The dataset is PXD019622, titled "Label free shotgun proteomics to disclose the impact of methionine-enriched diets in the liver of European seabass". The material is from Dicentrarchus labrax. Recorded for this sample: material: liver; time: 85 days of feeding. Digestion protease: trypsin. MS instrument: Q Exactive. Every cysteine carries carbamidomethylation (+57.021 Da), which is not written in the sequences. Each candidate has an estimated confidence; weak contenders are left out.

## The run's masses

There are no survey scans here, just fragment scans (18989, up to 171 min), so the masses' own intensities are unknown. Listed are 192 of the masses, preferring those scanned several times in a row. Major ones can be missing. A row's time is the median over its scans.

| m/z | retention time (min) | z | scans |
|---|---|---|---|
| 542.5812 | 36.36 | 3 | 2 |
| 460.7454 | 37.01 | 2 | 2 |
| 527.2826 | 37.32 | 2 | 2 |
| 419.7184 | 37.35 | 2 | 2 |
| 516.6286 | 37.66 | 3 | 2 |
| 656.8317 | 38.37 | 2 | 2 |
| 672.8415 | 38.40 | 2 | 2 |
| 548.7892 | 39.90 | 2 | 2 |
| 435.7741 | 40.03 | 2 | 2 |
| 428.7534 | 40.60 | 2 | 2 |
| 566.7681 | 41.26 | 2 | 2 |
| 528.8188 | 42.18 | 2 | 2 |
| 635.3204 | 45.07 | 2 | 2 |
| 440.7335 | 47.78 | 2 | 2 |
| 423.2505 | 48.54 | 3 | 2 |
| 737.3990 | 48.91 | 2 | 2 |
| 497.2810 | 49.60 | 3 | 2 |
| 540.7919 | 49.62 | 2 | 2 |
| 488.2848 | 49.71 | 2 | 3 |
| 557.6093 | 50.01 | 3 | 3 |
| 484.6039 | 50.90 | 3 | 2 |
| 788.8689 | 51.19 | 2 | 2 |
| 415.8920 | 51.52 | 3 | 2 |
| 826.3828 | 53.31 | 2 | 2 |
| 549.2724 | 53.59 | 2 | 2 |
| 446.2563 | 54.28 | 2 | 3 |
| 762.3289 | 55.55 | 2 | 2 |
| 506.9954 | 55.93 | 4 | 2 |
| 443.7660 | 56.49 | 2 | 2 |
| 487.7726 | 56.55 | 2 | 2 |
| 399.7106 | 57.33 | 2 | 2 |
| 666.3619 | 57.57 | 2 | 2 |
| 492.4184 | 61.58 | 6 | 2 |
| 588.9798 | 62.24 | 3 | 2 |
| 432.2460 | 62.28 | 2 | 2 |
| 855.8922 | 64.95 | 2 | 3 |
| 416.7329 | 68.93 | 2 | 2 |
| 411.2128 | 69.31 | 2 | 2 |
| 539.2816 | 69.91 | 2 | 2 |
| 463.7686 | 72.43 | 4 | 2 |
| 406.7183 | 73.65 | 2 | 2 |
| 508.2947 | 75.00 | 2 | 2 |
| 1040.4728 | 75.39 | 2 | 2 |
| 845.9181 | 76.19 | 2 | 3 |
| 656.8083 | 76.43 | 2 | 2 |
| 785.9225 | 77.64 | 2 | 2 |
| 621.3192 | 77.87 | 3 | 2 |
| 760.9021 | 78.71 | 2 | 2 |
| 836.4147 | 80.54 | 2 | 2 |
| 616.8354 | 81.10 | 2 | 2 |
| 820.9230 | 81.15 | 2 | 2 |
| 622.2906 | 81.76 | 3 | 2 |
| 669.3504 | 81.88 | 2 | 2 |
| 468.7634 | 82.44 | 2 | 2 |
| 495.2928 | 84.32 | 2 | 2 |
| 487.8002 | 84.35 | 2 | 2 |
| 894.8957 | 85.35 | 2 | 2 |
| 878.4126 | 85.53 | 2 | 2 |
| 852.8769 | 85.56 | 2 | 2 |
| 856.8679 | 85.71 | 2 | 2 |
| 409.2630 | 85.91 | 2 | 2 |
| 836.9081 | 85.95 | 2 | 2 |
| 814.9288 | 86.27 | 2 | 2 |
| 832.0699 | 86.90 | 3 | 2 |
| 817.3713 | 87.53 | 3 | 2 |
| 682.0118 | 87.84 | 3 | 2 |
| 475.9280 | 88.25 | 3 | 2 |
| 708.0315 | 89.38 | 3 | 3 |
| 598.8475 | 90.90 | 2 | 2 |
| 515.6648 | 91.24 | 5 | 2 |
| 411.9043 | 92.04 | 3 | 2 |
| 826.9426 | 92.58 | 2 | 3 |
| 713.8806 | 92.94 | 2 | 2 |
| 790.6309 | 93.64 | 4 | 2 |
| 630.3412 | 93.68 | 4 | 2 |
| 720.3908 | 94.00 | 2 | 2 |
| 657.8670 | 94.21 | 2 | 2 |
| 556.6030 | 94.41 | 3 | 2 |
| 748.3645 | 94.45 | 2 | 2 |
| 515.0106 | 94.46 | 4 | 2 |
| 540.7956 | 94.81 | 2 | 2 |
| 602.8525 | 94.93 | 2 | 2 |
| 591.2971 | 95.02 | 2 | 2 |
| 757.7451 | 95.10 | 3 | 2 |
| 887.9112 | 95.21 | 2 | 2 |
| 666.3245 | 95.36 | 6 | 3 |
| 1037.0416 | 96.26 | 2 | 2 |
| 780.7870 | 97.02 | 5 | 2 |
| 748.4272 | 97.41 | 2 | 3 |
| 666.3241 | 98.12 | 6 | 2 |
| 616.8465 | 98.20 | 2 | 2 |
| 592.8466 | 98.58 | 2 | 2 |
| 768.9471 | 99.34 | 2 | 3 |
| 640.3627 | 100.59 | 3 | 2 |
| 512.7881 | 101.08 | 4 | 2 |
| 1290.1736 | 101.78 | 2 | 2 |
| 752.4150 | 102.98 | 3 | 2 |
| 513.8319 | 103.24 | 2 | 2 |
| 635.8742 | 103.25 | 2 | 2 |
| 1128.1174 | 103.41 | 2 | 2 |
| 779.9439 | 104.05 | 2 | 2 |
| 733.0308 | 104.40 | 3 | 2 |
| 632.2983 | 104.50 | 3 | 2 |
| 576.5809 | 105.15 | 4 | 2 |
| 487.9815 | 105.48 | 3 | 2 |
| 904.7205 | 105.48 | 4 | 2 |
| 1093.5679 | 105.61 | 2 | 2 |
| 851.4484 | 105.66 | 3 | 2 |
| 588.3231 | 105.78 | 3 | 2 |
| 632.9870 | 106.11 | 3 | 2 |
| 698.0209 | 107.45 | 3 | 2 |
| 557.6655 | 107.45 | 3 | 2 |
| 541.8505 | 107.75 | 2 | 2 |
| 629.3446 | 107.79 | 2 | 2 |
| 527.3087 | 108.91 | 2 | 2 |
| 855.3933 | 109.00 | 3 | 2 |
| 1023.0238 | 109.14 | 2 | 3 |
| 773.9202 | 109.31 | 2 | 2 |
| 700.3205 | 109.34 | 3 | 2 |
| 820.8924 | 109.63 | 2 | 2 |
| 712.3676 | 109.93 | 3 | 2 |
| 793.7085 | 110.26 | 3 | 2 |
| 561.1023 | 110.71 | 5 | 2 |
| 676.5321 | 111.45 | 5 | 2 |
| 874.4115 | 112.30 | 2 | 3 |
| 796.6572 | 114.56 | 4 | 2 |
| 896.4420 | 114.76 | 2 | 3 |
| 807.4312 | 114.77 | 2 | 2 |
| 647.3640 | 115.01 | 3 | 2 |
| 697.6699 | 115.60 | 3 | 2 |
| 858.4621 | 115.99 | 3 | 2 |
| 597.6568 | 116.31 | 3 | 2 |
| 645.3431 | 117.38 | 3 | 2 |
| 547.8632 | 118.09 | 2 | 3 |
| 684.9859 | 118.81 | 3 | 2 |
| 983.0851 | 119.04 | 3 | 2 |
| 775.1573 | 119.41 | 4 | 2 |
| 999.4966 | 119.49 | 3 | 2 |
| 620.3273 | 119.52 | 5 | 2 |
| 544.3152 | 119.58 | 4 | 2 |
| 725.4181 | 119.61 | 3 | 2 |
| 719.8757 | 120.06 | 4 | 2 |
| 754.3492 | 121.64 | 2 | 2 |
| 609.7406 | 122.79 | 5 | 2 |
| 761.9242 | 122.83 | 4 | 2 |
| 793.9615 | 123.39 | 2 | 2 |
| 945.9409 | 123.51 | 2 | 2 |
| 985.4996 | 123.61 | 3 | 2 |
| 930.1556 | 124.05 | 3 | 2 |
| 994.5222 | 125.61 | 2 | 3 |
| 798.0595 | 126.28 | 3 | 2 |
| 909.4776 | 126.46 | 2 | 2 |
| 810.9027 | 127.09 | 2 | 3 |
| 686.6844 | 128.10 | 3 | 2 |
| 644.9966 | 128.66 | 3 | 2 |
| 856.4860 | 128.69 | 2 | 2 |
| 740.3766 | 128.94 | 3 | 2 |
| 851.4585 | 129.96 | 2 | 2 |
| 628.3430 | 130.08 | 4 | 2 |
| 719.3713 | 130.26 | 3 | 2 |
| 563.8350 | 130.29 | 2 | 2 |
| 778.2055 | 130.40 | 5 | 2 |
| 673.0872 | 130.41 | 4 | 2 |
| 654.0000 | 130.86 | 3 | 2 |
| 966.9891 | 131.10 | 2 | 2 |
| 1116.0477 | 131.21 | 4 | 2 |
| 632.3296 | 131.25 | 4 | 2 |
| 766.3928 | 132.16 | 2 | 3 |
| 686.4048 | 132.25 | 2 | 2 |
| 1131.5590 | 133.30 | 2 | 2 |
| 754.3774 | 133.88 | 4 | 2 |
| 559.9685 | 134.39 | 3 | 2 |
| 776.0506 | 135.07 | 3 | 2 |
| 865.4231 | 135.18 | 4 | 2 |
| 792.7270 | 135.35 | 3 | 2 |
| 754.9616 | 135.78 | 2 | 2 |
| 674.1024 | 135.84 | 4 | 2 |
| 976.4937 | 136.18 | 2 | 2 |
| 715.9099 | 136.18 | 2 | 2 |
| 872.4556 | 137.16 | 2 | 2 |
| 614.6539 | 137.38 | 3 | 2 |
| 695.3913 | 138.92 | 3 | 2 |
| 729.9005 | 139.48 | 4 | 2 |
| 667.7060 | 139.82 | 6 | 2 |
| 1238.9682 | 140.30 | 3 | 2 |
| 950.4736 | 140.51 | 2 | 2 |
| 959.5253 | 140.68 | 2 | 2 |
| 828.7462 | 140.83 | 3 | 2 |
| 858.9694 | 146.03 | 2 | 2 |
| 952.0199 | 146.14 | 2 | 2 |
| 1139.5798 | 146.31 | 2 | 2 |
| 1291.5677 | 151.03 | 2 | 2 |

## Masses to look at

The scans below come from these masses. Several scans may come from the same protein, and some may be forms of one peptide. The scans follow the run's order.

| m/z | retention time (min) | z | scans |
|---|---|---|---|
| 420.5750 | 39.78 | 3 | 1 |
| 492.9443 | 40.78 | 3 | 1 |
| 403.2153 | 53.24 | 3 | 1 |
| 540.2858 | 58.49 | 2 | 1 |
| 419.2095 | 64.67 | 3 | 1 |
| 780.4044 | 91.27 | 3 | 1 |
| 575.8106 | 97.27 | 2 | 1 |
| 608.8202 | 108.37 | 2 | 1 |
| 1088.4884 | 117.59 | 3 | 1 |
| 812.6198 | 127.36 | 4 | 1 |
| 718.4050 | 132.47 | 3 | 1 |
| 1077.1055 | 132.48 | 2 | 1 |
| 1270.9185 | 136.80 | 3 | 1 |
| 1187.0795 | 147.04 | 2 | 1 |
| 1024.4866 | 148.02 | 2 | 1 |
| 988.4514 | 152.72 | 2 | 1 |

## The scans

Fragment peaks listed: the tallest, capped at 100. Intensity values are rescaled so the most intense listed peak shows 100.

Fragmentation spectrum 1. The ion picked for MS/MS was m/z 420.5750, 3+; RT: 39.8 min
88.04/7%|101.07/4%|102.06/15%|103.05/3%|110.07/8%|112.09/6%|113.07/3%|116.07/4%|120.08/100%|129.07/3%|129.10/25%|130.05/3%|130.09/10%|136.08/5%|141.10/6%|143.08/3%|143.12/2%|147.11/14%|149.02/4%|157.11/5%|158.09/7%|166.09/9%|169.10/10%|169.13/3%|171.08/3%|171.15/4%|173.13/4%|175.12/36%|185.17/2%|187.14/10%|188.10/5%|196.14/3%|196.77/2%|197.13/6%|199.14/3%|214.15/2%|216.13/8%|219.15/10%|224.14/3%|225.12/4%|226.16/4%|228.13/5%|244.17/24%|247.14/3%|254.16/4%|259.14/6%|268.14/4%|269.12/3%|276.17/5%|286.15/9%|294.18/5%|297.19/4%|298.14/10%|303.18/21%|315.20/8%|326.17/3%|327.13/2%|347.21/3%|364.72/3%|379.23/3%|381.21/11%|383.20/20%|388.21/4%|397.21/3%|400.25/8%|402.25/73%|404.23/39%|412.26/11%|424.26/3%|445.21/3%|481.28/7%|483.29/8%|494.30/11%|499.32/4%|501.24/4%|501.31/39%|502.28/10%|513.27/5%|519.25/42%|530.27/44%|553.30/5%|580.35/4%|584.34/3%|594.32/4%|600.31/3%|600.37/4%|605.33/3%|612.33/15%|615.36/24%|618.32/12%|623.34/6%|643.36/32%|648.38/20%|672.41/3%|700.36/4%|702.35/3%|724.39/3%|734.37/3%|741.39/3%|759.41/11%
Peak labels:
  101.07 immonium Q
  102.06 immonium E
  112.09 immonium R-NH3
  120.08 immonium F
  157.11 y1-H2O+
  158.09 y1-NH3+
  175.12 y1+
  216.13 b2+
  286.15 y2-NH3+
  297.19 b3-H2O+
  298.14 PAE internal
  303.18 y2+
  315.20 b3+
  397.21 VPAE internal
  402.25 y3+
  412.26 b4+
  445.21 PAEF internal
  483.29 b5+
  501.31 y4+
  584.34 a6+
  594.32 b6-H2O+
  612.33 b6+
  648.38 y5+
  741.39 b7-H2O+
  759.41 b7+
Plausible peptides:
- SKVPAEFVVQR 0.99
Source protein: Mannosyl-oligosaccharide glucosidase (mogs, A0A8C4EEN3)
Another precursor seems to contribute: RPEFIVDGATR (3+, m/z 420.89): b2+ 254.16, y2+ 276.17, y3+ 347.21, b3+ 383.20, y4+ 404.23, y5+ 519.25, b4+ 530.27, y6+ 618.32, b5+ 643.36

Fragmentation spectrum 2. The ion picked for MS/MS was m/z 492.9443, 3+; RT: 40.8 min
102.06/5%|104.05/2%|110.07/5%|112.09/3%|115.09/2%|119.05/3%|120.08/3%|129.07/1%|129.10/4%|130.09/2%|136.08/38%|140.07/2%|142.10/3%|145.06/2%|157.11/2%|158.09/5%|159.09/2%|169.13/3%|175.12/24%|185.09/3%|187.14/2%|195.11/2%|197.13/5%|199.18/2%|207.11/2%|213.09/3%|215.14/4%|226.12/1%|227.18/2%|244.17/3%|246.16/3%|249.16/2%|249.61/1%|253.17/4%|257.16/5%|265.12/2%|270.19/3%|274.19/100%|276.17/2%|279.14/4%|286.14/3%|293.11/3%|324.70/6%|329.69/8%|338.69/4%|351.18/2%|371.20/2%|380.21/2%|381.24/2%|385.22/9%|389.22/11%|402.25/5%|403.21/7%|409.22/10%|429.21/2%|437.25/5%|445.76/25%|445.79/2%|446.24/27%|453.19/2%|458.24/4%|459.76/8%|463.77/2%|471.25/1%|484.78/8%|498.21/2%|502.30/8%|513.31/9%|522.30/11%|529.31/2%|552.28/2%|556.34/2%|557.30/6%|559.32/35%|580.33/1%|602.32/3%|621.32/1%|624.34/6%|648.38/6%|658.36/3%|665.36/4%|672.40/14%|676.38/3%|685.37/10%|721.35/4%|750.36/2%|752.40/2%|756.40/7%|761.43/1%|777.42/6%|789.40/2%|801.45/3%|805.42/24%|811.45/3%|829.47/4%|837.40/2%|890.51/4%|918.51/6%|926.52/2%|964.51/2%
Peak labels:
  102.06 immonium E
  112.09 immonium R-NH3
  136.08 immonium Y
  157.11 y1-H2O+
  158.09 y1-NH3+
  175.12 y1+
  195.11 y3++
  199.18 II-CO internal
  227.18 II internal
  253.17 b2-NH3+
  257.16 b4++
  265.12 YE-CO internal
  270.19 b2+
  274.19 y2+
  286.14 IGD internal
  293.11 YE internal
  329.69 b5-H2O++
  338.69 b5++
  371.20 y3-H2O+
  385.22 b3+
  389.22 y3+
  403.21 b6++
  429.21 y4-NH3+
  446.24 y4+
  459.76 b7++
  513.31 b4+
  559.32 y5+
  602.32 b10++
  648.38 a5+
  658.36 b5-H2O+
  672.40 y6+
  676.38 b5+
  777.42 a6+
  801.45 y7+
  805.42 b6+
  890.51 a7+
  918.51 b7+
  964.51 y8+
Plausible peptides:
- LRDKYEIIGDVR 0.99
Source protein: Alanine--glyoxylate aminotransferase 2, mitochondrial (LOC127370292, A0A8C4HAX1)

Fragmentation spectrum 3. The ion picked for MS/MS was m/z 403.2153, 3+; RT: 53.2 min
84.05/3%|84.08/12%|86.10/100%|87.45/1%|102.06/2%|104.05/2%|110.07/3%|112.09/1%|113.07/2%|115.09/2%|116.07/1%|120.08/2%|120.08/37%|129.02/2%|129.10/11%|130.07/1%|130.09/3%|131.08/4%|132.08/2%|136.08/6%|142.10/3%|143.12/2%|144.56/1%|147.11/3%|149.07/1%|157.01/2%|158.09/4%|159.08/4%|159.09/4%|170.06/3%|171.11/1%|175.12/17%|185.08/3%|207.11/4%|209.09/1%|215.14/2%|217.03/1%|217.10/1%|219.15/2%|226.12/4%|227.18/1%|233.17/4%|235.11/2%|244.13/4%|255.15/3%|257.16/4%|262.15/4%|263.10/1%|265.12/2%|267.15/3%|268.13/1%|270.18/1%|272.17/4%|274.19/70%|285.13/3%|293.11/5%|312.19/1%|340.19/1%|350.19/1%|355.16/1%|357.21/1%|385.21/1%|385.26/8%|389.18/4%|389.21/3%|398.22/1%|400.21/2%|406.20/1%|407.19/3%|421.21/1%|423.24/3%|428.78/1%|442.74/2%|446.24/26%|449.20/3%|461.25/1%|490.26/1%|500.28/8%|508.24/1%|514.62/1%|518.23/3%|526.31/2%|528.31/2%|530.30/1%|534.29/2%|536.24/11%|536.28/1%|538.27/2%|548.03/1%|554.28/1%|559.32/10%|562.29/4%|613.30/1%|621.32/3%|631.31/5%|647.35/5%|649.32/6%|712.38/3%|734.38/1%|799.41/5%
Against scan 2, this peptide measures about 269.19 Da lighter. Recurring here: scan 2's y1+, y2+, y3+, y4+ and y5+. Shifted by that mass: scan 2's b4+ to 244.13 (b2+ here), b5+ to 407.19 (b3+ here), b6+ to 536.24 (b4+ here), b7+ to 649.32 (b5+ here).
Peak labels:
  84.05 immonium E-H2O
  84.08 immonium K-NH3
  86.10 immonium L/I
  102.06 immonium E
  112.09 immonium R-NH3
  136.08 immonium Y
  143.12 IG-CO internal
  158.09 y1-NH3+
  171.11 IG internal
  175.12 y1+
  226.12 b2-H2O+
  227.18 II internal
  244.13 b2+
  257.16 y2-NH3+
  265.12 YE-CO internal
  274.19 y2+
  293.11 YE internal
  385.21 IGDV internal
  389.18 b3-H2O+
  389.21 y3+
  406.20 YEI internal
  407.19 b3+
  421.21 KYE internal
  446.24 y4+
  508.24 a4+
  518.23 b4-H2O+
  534.29 KYEI internal
  536.24 b4+
  559.32 y5+
  631.31 b5-H2O+
  649.32 b5+
Plausible peptides:
- DKYEIIGDVR 0.99
Source protein: Alanine--glyoxylate aminotransferase 2, mitochondrial (LOC127370292, A0A8C4HAX1)

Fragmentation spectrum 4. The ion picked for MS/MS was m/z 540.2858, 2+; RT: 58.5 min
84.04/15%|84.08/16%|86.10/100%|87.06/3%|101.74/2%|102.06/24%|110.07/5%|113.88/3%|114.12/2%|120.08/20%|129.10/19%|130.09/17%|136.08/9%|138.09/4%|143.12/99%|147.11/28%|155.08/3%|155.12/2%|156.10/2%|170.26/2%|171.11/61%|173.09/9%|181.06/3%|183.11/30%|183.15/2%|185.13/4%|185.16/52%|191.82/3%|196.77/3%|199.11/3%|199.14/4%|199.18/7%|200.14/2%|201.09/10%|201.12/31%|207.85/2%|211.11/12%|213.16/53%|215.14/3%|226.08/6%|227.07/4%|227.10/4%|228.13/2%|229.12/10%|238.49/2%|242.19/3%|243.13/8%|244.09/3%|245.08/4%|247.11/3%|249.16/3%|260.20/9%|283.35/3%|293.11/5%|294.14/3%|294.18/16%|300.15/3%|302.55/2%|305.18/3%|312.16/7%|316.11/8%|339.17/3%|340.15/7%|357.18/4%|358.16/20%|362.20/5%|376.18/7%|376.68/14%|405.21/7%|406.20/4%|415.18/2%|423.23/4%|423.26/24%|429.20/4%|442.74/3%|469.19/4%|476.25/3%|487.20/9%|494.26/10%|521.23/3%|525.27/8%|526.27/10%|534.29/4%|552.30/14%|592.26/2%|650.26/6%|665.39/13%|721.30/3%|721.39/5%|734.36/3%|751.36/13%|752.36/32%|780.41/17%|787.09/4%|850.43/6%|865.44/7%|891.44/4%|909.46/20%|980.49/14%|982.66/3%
Peak labels:
  84.04 immonium E-H2O
  84.08 immonium K-NH3
  86.10 immonium L/I
  102.06 immonium E
  129.10 y1-H2O+
  130.09 y1-NH3+
  136.08 immonium Y
  143.12 a2+
  147.11 y1+
  171.11 b2+
  242.19 y2-H2O+
  260.20 y2+
  300.15 b3+
  316.11 AED internal
  340.15 EDI-H2O internal
  358.16 EDI internal
  406.20 IEY internal
  415.18 b4+
  423.26 y3+
  429.20 AEDI internal
  487.20 EDIE internal
  521.23 DIEY internal
  534.29 y4-H2O+
  552.30 y4+
  665.39 y5+
  780.41 y6+
  891.44 y7-H2O+
  909.46 y7+
  980.49 y8+
Plausible peptides:
- VAEDIEYLK 0.99
Source protein: NADH dehydrogenase [ubiquinone] 1 alpha subcomplex subunit 10, mitochondrial (ndufa10, A0A8P4GQC3)

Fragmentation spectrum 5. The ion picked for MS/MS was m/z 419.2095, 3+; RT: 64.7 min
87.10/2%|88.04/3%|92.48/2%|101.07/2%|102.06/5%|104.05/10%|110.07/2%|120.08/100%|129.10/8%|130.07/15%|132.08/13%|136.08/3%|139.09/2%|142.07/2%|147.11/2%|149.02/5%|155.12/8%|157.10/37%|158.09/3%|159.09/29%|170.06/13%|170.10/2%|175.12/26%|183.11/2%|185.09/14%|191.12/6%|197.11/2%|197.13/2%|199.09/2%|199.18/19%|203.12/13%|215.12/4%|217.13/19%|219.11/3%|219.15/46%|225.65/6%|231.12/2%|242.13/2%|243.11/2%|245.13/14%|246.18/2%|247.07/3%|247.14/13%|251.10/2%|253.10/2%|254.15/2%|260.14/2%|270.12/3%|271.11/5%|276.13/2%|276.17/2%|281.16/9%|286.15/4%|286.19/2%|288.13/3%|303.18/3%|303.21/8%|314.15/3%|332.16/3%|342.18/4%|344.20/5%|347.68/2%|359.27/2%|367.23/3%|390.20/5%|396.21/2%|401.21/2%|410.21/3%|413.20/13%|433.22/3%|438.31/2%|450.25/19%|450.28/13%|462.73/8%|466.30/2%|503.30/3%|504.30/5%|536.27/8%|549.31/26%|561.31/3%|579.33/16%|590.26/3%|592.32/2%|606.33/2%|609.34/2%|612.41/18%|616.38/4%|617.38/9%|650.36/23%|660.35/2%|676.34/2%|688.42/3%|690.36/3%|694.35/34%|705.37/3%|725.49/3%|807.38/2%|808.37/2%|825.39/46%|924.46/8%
Peak labels:
  88.04 immonium D
  102.06 immonium E
  104.05 immonium M
  120.08 immonium F
  157.10 a2+
  158.09 y1-NH3+
  175.12 y1+
  185.09 b2+
  203.12 VM-CO internal
  217.13 y3-NH3++
  219.15 FV-CO internal
  225.65 y3++
  231.12 VM internal
  245.13 PF internal
  247.07 MD internal
  247.14 FV internal
  276.17 FK internal
  281.16 y4-H2O++
  286.19 y2-NH3+
  303.21 y2+
  314.15 b3-H2O+
  332.16 b3+
  344.20 PFV internal
  347.68 y5++
  390.20 y9+++
  413.20 y6++
  450.28 y3+
  462.73 y7++
  536.27 y8++
  561.31 y4-H2O+
  579.33 y4+
  590.26 PFVMD internal
  676.34 y5-H2O+
  694.35 y5+
  807.38 y6-H2O+
  808.37 y6-NH3+
  825.39 y6+
  924.46 y7+
Plausible peptides:
- SPFVMDEFKR 0.99
Source protein: Eukaryotic translation elongation factor 1 gamma (eef1g, A0A8C4F435)

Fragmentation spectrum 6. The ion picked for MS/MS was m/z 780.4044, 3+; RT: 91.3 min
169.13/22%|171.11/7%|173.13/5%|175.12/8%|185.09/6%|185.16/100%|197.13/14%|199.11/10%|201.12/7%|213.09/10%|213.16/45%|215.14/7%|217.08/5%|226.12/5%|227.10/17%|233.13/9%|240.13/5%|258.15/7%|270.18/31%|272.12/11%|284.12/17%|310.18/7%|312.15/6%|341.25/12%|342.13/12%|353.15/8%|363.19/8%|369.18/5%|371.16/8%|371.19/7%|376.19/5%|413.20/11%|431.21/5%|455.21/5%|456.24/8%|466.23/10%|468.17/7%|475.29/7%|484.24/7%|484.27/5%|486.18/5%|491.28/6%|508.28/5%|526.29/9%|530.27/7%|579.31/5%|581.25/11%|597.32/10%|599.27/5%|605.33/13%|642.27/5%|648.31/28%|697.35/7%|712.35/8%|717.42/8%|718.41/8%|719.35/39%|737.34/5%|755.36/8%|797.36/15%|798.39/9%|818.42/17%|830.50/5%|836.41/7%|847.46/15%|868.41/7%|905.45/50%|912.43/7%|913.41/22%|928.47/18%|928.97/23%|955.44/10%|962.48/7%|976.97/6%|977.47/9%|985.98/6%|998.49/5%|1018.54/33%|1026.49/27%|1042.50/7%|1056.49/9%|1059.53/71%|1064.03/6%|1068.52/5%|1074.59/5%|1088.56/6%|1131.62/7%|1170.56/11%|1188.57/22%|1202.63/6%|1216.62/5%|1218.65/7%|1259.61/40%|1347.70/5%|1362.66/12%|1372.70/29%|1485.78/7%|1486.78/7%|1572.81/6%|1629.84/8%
Peak labels:
  185.16 a2+
  213.16 b2+
  240.13 GSI-H2O internal
  258.15 GSI internal
  270.18 b3+
  272.12 GVD internal
  284.12 PEG internal
  312.15 VDP internal
  342.13 DPE internal
  363.19 y3+
  369.18 GVDP internal
  371.16 PEGS internal
  371.19 VGVD internal
  455.21 PDEL internal
  484.24 PEGSI internal
  484.27 b5+
  491.28 y4+
  530.27 y9++
  597.32 PEGSIL internal
  605.33 y5+
  697.35 PDELNK internal
  718.41 y6+
  836.41 b9-H2O+
  847.46 y7+
  928.47 y17++
  928.97 y17++ iso1
  962.48 y8+
  976.97 y18-H2O++
  977.47 y18-NH3++
  985.98 y18++
  1042.50 y9-NH3+
  1059.53 y9+
  1064.03 y20++
  1170.56 y10-H2O+
  1188.57 y10+
  1259.61 y11+
  1372.70 y12+
  1485.78 y13+
  1486.78 y13+ iso1
  1572.81 y14+
  1629.84 y15+
Plausible peptides:
- IVGVDPEGSILAEPDELNKTDK 0.99
Source protein: Cystathionine beta-synthase (LOC127378551, A0A8C4F3S7)

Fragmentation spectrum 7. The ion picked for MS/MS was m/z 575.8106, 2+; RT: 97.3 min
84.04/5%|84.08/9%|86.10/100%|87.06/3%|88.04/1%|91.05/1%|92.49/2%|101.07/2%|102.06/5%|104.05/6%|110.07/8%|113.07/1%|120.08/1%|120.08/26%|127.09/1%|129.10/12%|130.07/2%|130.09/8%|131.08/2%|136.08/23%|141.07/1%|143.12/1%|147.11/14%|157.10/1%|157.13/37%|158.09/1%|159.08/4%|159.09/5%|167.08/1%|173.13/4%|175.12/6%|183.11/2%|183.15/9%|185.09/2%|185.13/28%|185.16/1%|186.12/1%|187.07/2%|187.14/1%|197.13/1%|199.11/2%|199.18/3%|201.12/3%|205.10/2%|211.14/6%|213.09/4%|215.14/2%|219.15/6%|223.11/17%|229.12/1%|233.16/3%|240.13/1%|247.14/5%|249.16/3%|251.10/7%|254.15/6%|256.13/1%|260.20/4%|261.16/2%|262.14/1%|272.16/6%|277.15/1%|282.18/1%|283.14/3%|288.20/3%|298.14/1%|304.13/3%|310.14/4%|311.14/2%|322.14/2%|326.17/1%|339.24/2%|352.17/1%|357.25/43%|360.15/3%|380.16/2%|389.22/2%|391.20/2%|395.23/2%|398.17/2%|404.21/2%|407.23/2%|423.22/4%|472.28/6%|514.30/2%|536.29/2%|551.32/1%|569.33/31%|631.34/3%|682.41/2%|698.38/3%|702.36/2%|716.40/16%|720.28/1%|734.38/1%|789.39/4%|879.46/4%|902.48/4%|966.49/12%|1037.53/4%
Peak labels:
  84.08 immonium K-NH3
  86.10 immonium L/I
  88.04 immonium D
  120.08 immonium F
  129.10 y1-H2O+
  130.09 y1-NH3+
  131.08 AS-CO internal
  136.08 immonium Y
  141.07 AS-H2O internal
  147.11 y1+
  157.13 a2+
  159.08 AS internal
  183.15 PL-CO internal
  185.09 PD-CO internal
  185.13 b2+
  211.14 PL internal
  213.09 PD internal
  223.11 SY-CO internal
  251.10 SY internal
  254.15 b3-H2O+
  260.20 y2+
  272.16 b3+
  283.14 YF-CO internal
  304.13 ASY-H2O internal
  310.14 PDP internal
  311.14 YF internal
  322.14 ASY internal
  326.17 DPL internal
  339.24 y3-H2O+
  357.25 y3+
  360.15 FPD internal
  380.16 SYF-H2O internal
  398.17 SYF internal
  423.22 PDPL internal
  472.28 y4+
  551.32 y5-H2O+
  569.33 y5+
  698.38 y6-H2O+
  716.40 y6+
  879.46 y7+
  966.49 y8+
  1037.53 y9+
Plausible peptides:
- LASYFPDPLK 0.99
Source protein: Alanine--glyoxylate aminotransferase 2, mitochondrial (LOC127370292, A0A8C4HAX1)

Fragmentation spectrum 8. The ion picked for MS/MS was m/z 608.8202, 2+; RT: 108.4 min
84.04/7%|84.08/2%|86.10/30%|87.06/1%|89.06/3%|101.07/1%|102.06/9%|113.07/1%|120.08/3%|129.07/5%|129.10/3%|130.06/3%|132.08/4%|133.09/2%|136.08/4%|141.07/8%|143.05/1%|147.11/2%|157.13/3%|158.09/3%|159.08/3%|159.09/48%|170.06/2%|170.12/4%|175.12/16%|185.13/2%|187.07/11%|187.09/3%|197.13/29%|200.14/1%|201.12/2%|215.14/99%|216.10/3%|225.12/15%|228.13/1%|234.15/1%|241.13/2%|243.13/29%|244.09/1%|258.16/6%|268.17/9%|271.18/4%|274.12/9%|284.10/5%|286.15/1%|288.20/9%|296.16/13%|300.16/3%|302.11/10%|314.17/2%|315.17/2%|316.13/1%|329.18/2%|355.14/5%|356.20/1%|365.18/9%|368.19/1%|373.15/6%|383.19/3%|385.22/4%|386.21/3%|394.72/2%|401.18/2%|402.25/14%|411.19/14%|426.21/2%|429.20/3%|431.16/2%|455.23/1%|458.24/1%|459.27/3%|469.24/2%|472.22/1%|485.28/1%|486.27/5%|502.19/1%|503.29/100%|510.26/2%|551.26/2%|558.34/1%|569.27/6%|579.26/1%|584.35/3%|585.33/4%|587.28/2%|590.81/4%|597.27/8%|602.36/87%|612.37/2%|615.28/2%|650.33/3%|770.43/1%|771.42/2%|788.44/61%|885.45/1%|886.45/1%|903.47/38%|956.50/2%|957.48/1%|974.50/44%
Peak labels:
  84.04 immonium E-H2O
  86.10 immonium L/I
  87.06 immonium N
  102.06 a1+
  157.13 LA-CO internal
  158.09 y1-NH3+
  159.08 AD-CO internal
  159.09 immonium W
  175.12 y1+
  185.13 LA internal
  187.07 AD internal
  200.14 NL-CO internal
  201.12 VT internal
  215.14 a2+
  216.10 TN internal
  225.12 b2-H2O+
  228.13 NL internal
  243.13 b2+
  258.16 WV-CO internal
  271.18 y2-NH3+
  274.12 DW-CO internal
  286.15 WV internal
  288.20 y2+
  296.16 b3-H2O+
  300.16 LAD internal
  302.11 DW internal
  314.17 b3+
  315.17 VTN internal
  329.18 TNL internal
  373.15 ADW internal
  385.22 y3-NH3+
  386.21 y6-NH3++
  394.72 y6++
  401.18 DWV internal
  402.25 y3+
  411.19 b4-H2O+
  429.20 b4+
  472.22 ADWV internal
  485.28 y4-H2O+
  486.27 y4-NH3+
  503.29 y4+
  584.35 y5-H2O+
  585.33 y5-NH3+
  587.28 a5+
  597.27 b5-H2O+
  602.36 y5+
  615.28 b5+
  770.43 y6-H2O+
  771.42 y6-NH3+
  788.44 y6+
  885.45 y7-H2O+
  886.45 y7-NH3+
  903.47 y7+
  956.50 y8-H2O+
  957.48 y8-NH3+
  974.50 y8+
Plausible peptides:
- ELADWVTNLR 0.99
Source protein: Ferritin (LOC127351862, A0A8C4I394)

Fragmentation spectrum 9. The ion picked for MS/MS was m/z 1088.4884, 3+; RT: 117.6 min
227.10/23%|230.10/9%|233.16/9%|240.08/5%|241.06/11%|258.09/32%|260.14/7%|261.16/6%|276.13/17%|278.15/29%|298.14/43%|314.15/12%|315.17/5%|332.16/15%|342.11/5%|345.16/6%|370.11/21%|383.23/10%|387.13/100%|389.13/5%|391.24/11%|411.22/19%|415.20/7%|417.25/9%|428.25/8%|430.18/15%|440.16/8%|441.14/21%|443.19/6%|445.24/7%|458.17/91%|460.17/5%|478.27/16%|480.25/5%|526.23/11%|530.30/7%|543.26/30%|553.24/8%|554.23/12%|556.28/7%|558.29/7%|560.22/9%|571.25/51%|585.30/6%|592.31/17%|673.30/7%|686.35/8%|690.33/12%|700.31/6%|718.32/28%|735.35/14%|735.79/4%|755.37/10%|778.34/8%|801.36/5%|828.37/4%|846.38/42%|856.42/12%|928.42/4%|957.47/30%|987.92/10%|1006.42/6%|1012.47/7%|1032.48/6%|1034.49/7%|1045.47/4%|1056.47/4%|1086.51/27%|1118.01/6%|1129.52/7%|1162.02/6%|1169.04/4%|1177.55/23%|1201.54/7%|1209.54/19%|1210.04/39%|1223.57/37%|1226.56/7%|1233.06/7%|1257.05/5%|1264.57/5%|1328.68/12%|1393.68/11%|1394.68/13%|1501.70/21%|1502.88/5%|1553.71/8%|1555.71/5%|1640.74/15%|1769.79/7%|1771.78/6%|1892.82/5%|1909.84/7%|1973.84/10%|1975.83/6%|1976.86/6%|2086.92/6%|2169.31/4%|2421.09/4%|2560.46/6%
Peak labels:
  227.10 PE internal
  230.10 a2+
  233.16 LF-CO internal
  240.08 b2-H2O+
  258.09 b2+
  260.14 y2-H2O+
  261.16 LF internal
  276.13 FQ internal
  278.15 y2+
  298.14 PEA internal
  314.15 PSF-H2O internal
  315.17 NSI internal
  332.16 PSF internal
  387.13 b3+
  391.24 y3+
  411.22 PEAL internal
  430.18 a4+
  440.16 b4-H2O+
  445.24 PSFL internal
  458.17 b4+
  478.27 y4+
  543.26 a5+
  553.24 b5-H2O+
  558.29 PEALF internal
  571.25 b5+
  592.31 y5+
  686.35 PEALFQ internal
  690.33 a6+
  700.31 b6-H2O+
  718.32 b6+
  755.37 y6+
  828.37 b7-H2O+
  846.38 b7+
  856.42 y7+
  957.47 y8+
  1086.51 y9+
  1177.55 y21-CH4SO++
  1209.54 y21++
  1210.04 y21++ iso1
  1223.57 y10+
  1264.57 y22-H2O++
  1393.68 y12+
  1394.68 y12+ iso1
  1553.71 y13+
  1640.74 y14+
  1769.79 y15+
  1909.84 y17-CH4SO+
  1973.84 y17+
  2086.92 y18+
Plausible peptides:
- CPEALFQPSFLGM[+15.9949]ESCGIHETTYNSIMK 0.99
Source protein: a variant or close relative of Beta-actin (actb1, A0A8C4HEH8)

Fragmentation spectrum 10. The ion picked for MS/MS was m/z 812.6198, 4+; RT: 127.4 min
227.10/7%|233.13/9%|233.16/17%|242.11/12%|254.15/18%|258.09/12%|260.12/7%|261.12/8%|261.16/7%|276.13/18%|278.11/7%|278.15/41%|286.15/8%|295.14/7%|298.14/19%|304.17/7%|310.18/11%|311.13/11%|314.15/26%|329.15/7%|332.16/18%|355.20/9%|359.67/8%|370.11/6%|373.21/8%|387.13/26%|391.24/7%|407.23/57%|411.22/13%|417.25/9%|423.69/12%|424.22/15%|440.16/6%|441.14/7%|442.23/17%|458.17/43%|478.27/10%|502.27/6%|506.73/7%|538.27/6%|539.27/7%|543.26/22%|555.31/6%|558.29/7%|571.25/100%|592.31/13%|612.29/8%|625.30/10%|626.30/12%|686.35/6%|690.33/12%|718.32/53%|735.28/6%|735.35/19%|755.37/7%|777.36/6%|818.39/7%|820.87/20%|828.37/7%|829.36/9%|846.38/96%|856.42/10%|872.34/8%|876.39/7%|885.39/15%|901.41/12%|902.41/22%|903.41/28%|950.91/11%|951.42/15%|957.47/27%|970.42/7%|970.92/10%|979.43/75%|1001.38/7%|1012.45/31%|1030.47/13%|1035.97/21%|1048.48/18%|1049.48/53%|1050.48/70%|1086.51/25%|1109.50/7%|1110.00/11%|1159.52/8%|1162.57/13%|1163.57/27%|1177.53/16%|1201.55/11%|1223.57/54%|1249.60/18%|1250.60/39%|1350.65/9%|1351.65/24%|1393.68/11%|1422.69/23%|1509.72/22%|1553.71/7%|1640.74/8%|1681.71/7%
Compared with scan 9, this peptide measures about 15.99 Da lighter. Recurring here: scan 9's y5+, y7+, y8+, y9+, y10+, y12+, y13+ and y14+. Moved by the same mass, divided by the ion's charge: scan 9's y21++ to 1201.55.
Peak labels:
  227.10 PE internal
  233.16 LF-CO internal
  258.09 b2+
  261.12 y2-NH3+
  261.16 LF internal
  276.13 FQ internal
  278.11 YN internal
  278.15 y2+
  298.14 PEA internal
  314.15 PSF-H2O internal
  332.16 PSF internal
  387.13 b3+
  391.24 y3+
  411.22 PEAL internal
  440.16 b4-H2O+
  458.17 b4+
  478.27 y4+
  502.27 PSFLG internal
  543.26 a5+
  558.29 PEALF internal
  571.25 b5+
  592.31 y5+
  612.29 y10++
  686.35 PEALFQ internal
  690.33 a6+
  718.32 b6+
  777.36 y13++
  818.39 a7+
  820.87 y14++
  828.37 b7-H2O+
  829.36 b7-NH3+
  846.38 b7+
  856.42 y7+
  876.39 y15-H2O++
  885.39 y15++
  950.91 y16++
  951.42 y16++ iso1
  957.47 y8+
  970.42 y17-H2O++
  970.92 y17-NH3++
  979.43 y17++
  1012.45 b9-H2O+
  1030.47 b9+
  1035.97 y18++
  1086.51 y9+
  1109.50 y19++
  1110.00 y19++ iso1
  1159.52 b10-H2O+
  1177.53 b10+
  1201.55 y21++
  1223.57 y10+
  1393.68 y12+
  1553.71 y13+
  1640.74 y14+
Plausible peptides:
- CPEALFQPSFLGMESCGIHETTYNSIMK 0.99
Source protein: a variant or close relative of Beta-actin (actb1, A0A8C4HEH8)

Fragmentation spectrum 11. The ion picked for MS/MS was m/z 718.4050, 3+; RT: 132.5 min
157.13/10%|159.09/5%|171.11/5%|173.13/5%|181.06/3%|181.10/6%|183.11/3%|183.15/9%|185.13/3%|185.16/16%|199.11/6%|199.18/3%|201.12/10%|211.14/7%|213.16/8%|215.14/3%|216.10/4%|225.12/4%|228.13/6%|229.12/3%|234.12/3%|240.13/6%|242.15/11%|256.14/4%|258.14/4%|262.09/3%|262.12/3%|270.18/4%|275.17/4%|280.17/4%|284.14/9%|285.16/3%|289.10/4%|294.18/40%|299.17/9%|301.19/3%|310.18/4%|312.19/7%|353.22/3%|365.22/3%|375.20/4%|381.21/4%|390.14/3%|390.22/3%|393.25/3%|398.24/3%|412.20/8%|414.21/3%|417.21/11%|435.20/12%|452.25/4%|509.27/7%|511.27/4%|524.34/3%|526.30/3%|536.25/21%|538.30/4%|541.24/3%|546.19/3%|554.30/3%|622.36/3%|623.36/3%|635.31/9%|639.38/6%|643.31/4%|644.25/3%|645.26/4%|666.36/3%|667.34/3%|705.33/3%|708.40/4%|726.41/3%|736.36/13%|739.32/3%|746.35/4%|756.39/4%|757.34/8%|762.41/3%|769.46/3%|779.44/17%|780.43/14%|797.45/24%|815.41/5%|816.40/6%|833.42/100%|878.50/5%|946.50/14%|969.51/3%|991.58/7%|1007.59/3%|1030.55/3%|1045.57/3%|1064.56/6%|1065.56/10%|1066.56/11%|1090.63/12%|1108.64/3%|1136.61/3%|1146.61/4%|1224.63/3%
Peak labels:
  171.11 GL internal
  173.13 LS-CO internal
  181.10 PT-H2O internal
  183.11 LS-H2O internal
  183.15 PL-CO internal
  199.11 PT internal
  201.12 LS internal
  211.14 PL internal
  215.14 LT internal
  225.12 b2-NH3+
  228.13 LN internal
  242.15 b2+
  258.14 y2-NH3+
  262.09 TC internal
  275.17 y2+
  285.16 GLN internal
  289.10 CQ internal
  294.18 PLT-H2O internal
  299.17 b3+
  312.19 PLT internal
  390.14 TCQ internal
  398.24 GLNL internal
  417.21 y7++
  435.20 y3+
  509.27 b5-NH3+
  524.34 PLTVL internal
  526.30 b5+
  536.25 y4+
  622.36 b6-NH3+
  635.31 y5+
  639.38 b6+
  708.40 b7-H2O+
  726.41 b7+
  736.36 y6+
  769.46 a8+
  779.44 b8-H2O+
  780.43 b8-NH3+
  797.45 b8+
  815.41 y7-H2O+
  816.40 y7-NH3+
  833.42 y7+
  946.50 y8+
  1007.59 b10+
  1045.57 y9+
  1090.63 b11-H2O+
  1108.64 b11+
  1146.61 y10+
Plausible peptides:
- LQGLNLSAPLTVLPTVTCQK 0.99
Source protein: Cystathionine beta-synthase (LOC127378551, A0A8C4F3S7)
Another precursor seems to contribute: IVGGDDAEVASAPWQVMLYK (3+, m/z 717.03): b2+ 213.16, b3+ 270.18, y2+ 310.18, y4+ 554.30, b8+ 757.34, y8+ 1064.56

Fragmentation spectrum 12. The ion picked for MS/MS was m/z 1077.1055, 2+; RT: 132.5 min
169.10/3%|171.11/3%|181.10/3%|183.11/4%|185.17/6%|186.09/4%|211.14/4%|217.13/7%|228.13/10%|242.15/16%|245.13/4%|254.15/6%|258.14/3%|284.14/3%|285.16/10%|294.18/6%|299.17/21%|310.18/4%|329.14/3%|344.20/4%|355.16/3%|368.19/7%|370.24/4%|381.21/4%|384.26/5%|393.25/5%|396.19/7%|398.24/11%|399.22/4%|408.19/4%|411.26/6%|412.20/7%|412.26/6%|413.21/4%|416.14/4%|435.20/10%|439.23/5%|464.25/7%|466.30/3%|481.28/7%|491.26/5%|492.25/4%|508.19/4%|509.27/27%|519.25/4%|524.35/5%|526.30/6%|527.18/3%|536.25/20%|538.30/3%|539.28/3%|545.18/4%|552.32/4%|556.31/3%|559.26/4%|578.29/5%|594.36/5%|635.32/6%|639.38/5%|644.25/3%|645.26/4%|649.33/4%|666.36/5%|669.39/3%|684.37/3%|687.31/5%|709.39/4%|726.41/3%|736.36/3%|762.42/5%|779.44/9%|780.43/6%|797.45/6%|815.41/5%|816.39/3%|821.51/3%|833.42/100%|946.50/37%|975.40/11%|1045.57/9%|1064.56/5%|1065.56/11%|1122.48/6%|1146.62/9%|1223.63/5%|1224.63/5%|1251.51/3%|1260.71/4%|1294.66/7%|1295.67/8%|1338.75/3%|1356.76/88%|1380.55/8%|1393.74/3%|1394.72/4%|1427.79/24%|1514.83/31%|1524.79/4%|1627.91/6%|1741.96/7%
The same neutral mass as scan 11, at another charge and at about the same time. Shared peaks include that scan's y3+, y4+, y5+, y6+, y7+, y8+, y9+ and y10+.
Peak labels:
  169.10 AP internal
  171.11 GL internal
  186.09 QG internal
  211.14 PL internal
  228.13 LN internal
  242.15 b2+
  258.14 y2-NH3+
  285.16 GLN internal
  299.17 b3+
  384.26 a4+
  398.24 GLNL internal
  399.22 PTVT internal
  411.26 PLTV internal
  412.26 b4+
  413.21 QGLN internal
  435.20 y3+
  509.27 b5-NH3+
  524.35 PLTVL internal
  526.30 b5+
  536.25 y4+
  559.26 PTVTC internal
  635.32 y5+
  639.38 b6+
  687.31 PTVTCQ internal
  709.39 b7-NH3+
  726.41 b7+
  736.36 y6+
  779.44 b8-H2O+
  780.43 b8-NH3+
  797.45 b8+
  815.41 y7-H2O+
  816.39 y7-NH3+
  833.42 y7+
  946.50 y8+
  1045.57 y9+
  1146.62 y10+
  1338.75 y12-H2O+
  1356.76 y12+
  1427.79 y13+
  1514.83 y14+
  1627.91 y15+
  1741.96 y16+
Plausible peptides:
- LQGLNLSAPLTVLPTVTCQK 0.99
Source protein: Cystathionine beta-synthase (LOC127378551, A0A8C4F3S7)

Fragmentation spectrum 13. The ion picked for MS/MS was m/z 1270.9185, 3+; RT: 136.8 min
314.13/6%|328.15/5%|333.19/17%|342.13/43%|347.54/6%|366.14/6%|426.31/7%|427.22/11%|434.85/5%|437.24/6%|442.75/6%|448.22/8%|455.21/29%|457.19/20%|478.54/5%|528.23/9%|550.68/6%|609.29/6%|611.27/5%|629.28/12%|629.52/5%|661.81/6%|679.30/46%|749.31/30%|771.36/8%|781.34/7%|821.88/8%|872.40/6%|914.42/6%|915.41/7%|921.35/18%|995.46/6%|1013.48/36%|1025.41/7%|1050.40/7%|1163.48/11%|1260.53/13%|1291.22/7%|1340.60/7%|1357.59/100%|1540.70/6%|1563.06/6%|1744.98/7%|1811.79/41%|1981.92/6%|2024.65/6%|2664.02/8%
Peak labels:
  328.15 PTE internal
  333.19 y3+
  342.13 PDE internal
  427.22 VPTE internal
  437.24 EIPP internal
  448.22 y4+
  455.21 PDEI internal
  457.19 PTEE internal
  528.23 PTEEA internal
  609.29 PPLEGD internal
  629.28 PTEEAT internal
  679.30 y13++
  749.31 y7+
  914.42 b9+
  915.41 b9+ iso1
  921.35 y9+
  995.46 b10-H2O+
  1013.48 b10+
  1050.40 y10+
  1163.48 y11+
  1260.53 y12+
  1357.59 y13+
  1540.70 b15+
  1811.79 y17+
Plausible peptides:
- LGLGIDDDDVPTEEATSTAVPDEIPPLEGDGEDDASR 0.90
Source protein: Heat shock protein 90, alpha (cytosolic), class B member 1 (A0A8C4IHT6)

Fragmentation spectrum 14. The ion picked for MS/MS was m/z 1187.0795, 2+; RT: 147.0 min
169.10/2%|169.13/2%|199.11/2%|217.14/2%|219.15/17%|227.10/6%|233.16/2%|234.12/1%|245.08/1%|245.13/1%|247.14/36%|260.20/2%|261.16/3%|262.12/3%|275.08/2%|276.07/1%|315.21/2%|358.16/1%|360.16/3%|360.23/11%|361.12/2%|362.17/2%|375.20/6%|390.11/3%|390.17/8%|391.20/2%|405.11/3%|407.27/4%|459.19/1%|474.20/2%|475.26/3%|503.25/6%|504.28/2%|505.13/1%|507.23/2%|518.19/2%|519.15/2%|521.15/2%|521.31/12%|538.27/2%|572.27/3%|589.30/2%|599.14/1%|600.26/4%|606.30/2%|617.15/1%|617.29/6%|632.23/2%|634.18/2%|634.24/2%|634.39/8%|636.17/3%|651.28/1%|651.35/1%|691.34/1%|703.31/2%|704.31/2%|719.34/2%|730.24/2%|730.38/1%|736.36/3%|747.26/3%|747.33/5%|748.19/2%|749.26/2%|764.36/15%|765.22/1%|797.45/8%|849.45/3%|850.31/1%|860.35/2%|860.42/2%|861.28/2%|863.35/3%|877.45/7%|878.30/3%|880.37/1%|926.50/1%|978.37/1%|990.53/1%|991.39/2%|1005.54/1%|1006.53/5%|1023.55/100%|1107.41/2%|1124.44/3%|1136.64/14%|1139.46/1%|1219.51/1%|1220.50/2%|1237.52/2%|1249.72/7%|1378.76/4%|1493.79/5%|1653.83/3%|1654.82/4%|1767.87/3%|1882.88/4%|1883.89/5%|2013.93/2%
Peak labels:
  199.11 PE-CO internal
  217.14 IM-CO internal
  219.15 a2+
  227.10 PE internal
  233.16 FI-CO internal
  234.12 NF-CO internal
  245.08 DE internal
  245.13 IM internal
  247.14 b2+
  260.20 y2+
  261.16 FI internal
  262.12 NF internal
  275.08 NC internal
  276.07 CD internal
  358.16 DEL internal
  360.16 IMD internal
  360.23 b3+
  361.12 MDN internal
  375.20 LNF internal
  390.11 DNC internal
  390.17 PEY internal
  391.20 YLN internal
  405.11 CDE internal
  407.27 y3+
  474.20 IMDN internal
  503.25 IPEY internal
  504.28 y4-NH3+
  505.13 DNCD internal
  507.23 FIMD internal
  518.19 CDEL internal
  519.15 NCDE internal
  521.15 MDNC internal
  521.31 y4+
  538.27 YLNF internal
  606.30 b5+
  617.29 PEYLN internal
  634.39 y5+
  703.31 b6-NH3+
  764.36 PEYLNF internal
  797.45 y6+
  863.35 b7-NH3+
  880.37 b7+
  926.50 y7+
  978.37 b8-NH3+
  1005.54 y8-H2O+
  1006.53 y8-NH3+
  1023.55 y8+
  1107.41 b9-NH3+
  1124.44 b9+
  1136.64 y9+
  1219.51 b10-H2O+
  1220.50 b10-NH3+
  1237.52 b10+
  1249.72 y10+
  1378.76 y11+
  1493.79 y12+
  1653.83 y13+
  1654.82 y13+ iso1
  1767.87 y14+
  1882.88 y15+
  1883.89 y15+ iso1
  2013.93 y16+
Plausible peptides:
- VFIMDNCDELIPEYLNFIK 0.99
Source protein: a variant or close relative of Heat shock protein 90, alpha (cytosolic), class B member 1 (A0A8C4IHT6)

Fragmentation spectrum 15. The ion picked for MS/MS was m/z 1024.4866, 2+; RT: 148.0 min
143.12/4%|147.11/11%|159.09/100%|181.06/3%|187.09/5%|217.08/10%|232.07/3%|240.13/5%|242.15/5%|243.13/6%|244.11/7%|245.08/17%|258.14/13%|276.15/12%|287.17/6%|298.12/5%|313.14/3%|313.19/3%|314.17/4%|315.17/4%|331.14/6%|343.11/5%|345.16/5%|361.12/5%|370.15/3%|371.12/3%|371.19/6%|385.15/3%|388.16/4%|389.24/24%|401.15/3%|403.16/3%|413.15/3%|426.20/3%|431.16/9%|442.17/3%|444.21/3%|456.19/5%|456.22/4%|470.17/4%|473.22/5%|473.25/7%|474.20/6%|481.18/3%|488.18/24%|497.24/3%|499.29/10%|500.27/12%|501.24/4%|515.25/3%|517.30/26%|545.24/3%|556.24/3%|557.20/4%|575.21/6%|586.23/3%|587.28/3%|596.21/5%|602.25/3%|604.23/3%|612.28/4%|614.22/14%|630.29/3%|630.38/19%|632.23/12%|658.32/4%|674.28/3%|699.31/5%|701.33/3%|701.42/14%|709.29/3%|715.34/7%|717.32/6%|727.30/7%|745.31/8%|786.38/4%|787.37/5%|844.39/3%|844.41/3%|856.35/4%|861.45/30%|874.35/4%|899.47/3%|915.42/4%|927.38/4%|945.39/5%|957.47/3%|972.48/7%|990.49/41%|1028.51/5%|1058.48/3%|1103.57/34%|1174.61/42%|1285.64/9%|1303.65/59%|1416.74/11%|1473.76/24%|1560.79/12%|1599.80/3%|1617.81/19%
Peak labels:
  147.11 y1+
  159.09 immonium W
  217.08 a2+
  232.07 CA internal
  242.15 LQ internal
  243.13 IE internal
  244.11 WG internal
  245.08 b2+
  258.14 y2-H2O+
  276.15 y2+
  313.19 ALQ internal
  314.17 IEA internal
  315.17 GSGI internal
  331.14 WGS internal
  343.11 ECA-H2O internal
  345.16 CAL internal
  361.12 ECA internal
  371.19 QLE internal
  388.16 WGSG internal
  389.24 y3+
  403.16 a3+
  413.15 b3-H2O+
  431.16 b3+
  470.17 b4-H2O+
  473.22 CALQ internal
  474.20 ALEC internal
  488.18 b4+
  499.29 y4-H2O+
  500.27 y4-NH3+
  517.30 y4+
  557.20 b5-H2O+
  575.21 b5+
  604.23 a6+
  614.22 b6-H2O+
  630.38 y5+
  632.23 b6+
  701.42 y6+
  717.32 a7+
  727.30 b7-H2O+
  745.31 b7+
  856.35 b8-H2O+
  861.45 y7+
  874.35 b8+
  927.38 b9-H2O+
  945.39 b9+
  972.48 y8-H2O+
  990.49 y8+
  1058.48 b10+
  1103.57 y9+
  1174.61 y10+
  1285.64 y11-H2O+
  1303.65 y11+
  1416.74 y12+
  1473.76 y13+
  1560.79 y14+
  1599.80 y15-H2O+
  1617.81 y15+
Plausible peptides:
- DEWGSGIEALECALQLEK 0.99
Source protein: Ferritin (LOC127351862, A0A8C4I394)

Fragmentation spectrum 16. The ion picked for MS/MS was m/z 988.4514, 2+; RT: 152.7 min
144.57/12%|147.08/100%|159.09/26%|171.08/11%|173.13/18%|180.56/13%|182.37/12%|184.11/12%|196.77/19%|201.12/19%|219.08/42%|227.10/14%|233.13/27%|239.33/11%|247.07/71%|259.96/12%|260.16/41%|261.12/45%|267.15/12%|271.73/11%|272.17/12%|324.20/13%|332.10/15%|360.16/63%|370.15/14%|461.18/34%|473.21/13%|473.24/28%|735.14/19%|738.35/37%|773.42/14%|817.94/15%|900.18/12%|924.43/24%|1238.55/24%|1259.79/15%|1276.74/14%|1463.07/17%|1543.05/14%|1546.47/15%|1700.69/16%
Peak labels:
  147.08 y1+
  159.09 immonium W
  173.13 LS-CO internal
  201.12 LS internal
  219.08 a2+
  233.13 PY-CO internal
  247.07 b2+
  260.16 y2+
  261.12 PY internal
  360.16 b3+
  473.24 b4+
  738.35 y6+
  924.43 y7+
  1238.55 b11+
Plausible peptides:
- DMLLSGSSFNWPYMSIQ 0.90
Source protein: Nuclear receptor subfamily 2, group F, member 2 (nr2f2, A0A8C4E4V0)

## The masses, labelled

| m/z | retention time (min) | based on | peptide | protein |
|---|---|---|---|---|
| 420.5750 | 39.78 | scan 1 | SKVPAEFVVQR | mogs |
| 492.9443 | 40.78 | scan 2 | LRDKYEIIGDVR | Alanine--glyoxylate aminotransferase 2, mitochondrial (A0A8C4HAX1) |
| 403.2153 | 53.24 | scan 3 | DKYEIIGDVR | Alanine--glyoxylate aminotransferase 2, mitochondrial (A0A8C4HAX1) |
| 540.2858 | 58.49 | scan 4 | VAEDIEYLK | ndufa10 |
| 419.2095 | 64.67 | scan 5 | SPFVMDEFKR | eef1g |
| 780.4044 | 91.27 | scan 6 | IVGVDPEGSILAEPDELNKTDK | Cystathionine beta-synthase (A0A8C4F3S7) |
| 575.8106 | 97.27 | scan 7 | LASYFPDPLK | Alanine--glyoxylate aminotransferase 2, mitochondrial (A0A8C4HAX1) |
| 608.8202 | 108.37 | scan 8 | ELADWVTNLR | Ferritin (A0A8C4I394) |
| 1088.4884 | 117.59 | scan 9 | CPEALFQPSFLGM[+15.9949]ESCGIHETTYNSIMK | a variant or close relative of actb1 |
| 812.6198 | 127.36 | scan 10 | CPEALFQPSFLGMESCGIHETTYNSIMK | a variant or close relative of actb1 |
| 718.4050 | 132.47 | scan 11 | LQGLNLSAPLTVLPTVTCQK | Cystathionine beta-synthase (A0A8C4F3S7) |
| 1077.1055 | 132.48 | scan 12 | LQGLNLSAPLTVLPTVTCQK | Cystathionine beta-synthase (A0A8C4F3S7) |
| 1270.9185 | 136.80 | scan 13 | LGLGIDDDDVPTEEATSTAVPDEIPPLEGDGEDDASR | Heat shock protein 90, alpha (cytosolic), class B member 1 (A0A8C4IHT6) |
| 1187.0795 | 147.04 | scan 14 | VFIMDNCDELIPEYLNFIK | a variant or close relative of Heat shock protein 90, alpha (cytosolic), class B member 1 (A0A8C4IHT6) |
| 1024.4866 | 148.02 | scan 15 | DEWGSGIEALECALQLEK | Ferritin (A0A8C4I394) |
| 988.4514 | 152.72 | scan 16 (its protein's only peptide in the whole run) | DMLLSGSSFNWPYMSIQ | nr2f2 (rests on one peptide) |

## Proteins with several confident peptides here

- Scans 2, 3 and 7: 3 peptides of Alanine--glyoxylate aminotransferase 2, mitochondrial (LOC127370292, A0A8C4HAX1). These scans cover residues 158-167 and 425-436 of its 516 residues.
- Scans 6, 11 and 12: 2 peptides of Cystathionine beta-synthase (LOC127378551, A0A8C4F3S7). These scans cover residues 306-327 and 443-462 of its 596 residues.
- Scans 8 and 15: 2 peptides of Ferritin (LOC127351862, A0A8C4I394). These scans cover residues 89-106 and 145-154 of its 178 residues.
- Scans 13 and 14: 2 peptides of Heat shock protein 90, alpha (cytosolic), class B member 1 (A0A8C4IHT6) or of its close relatives.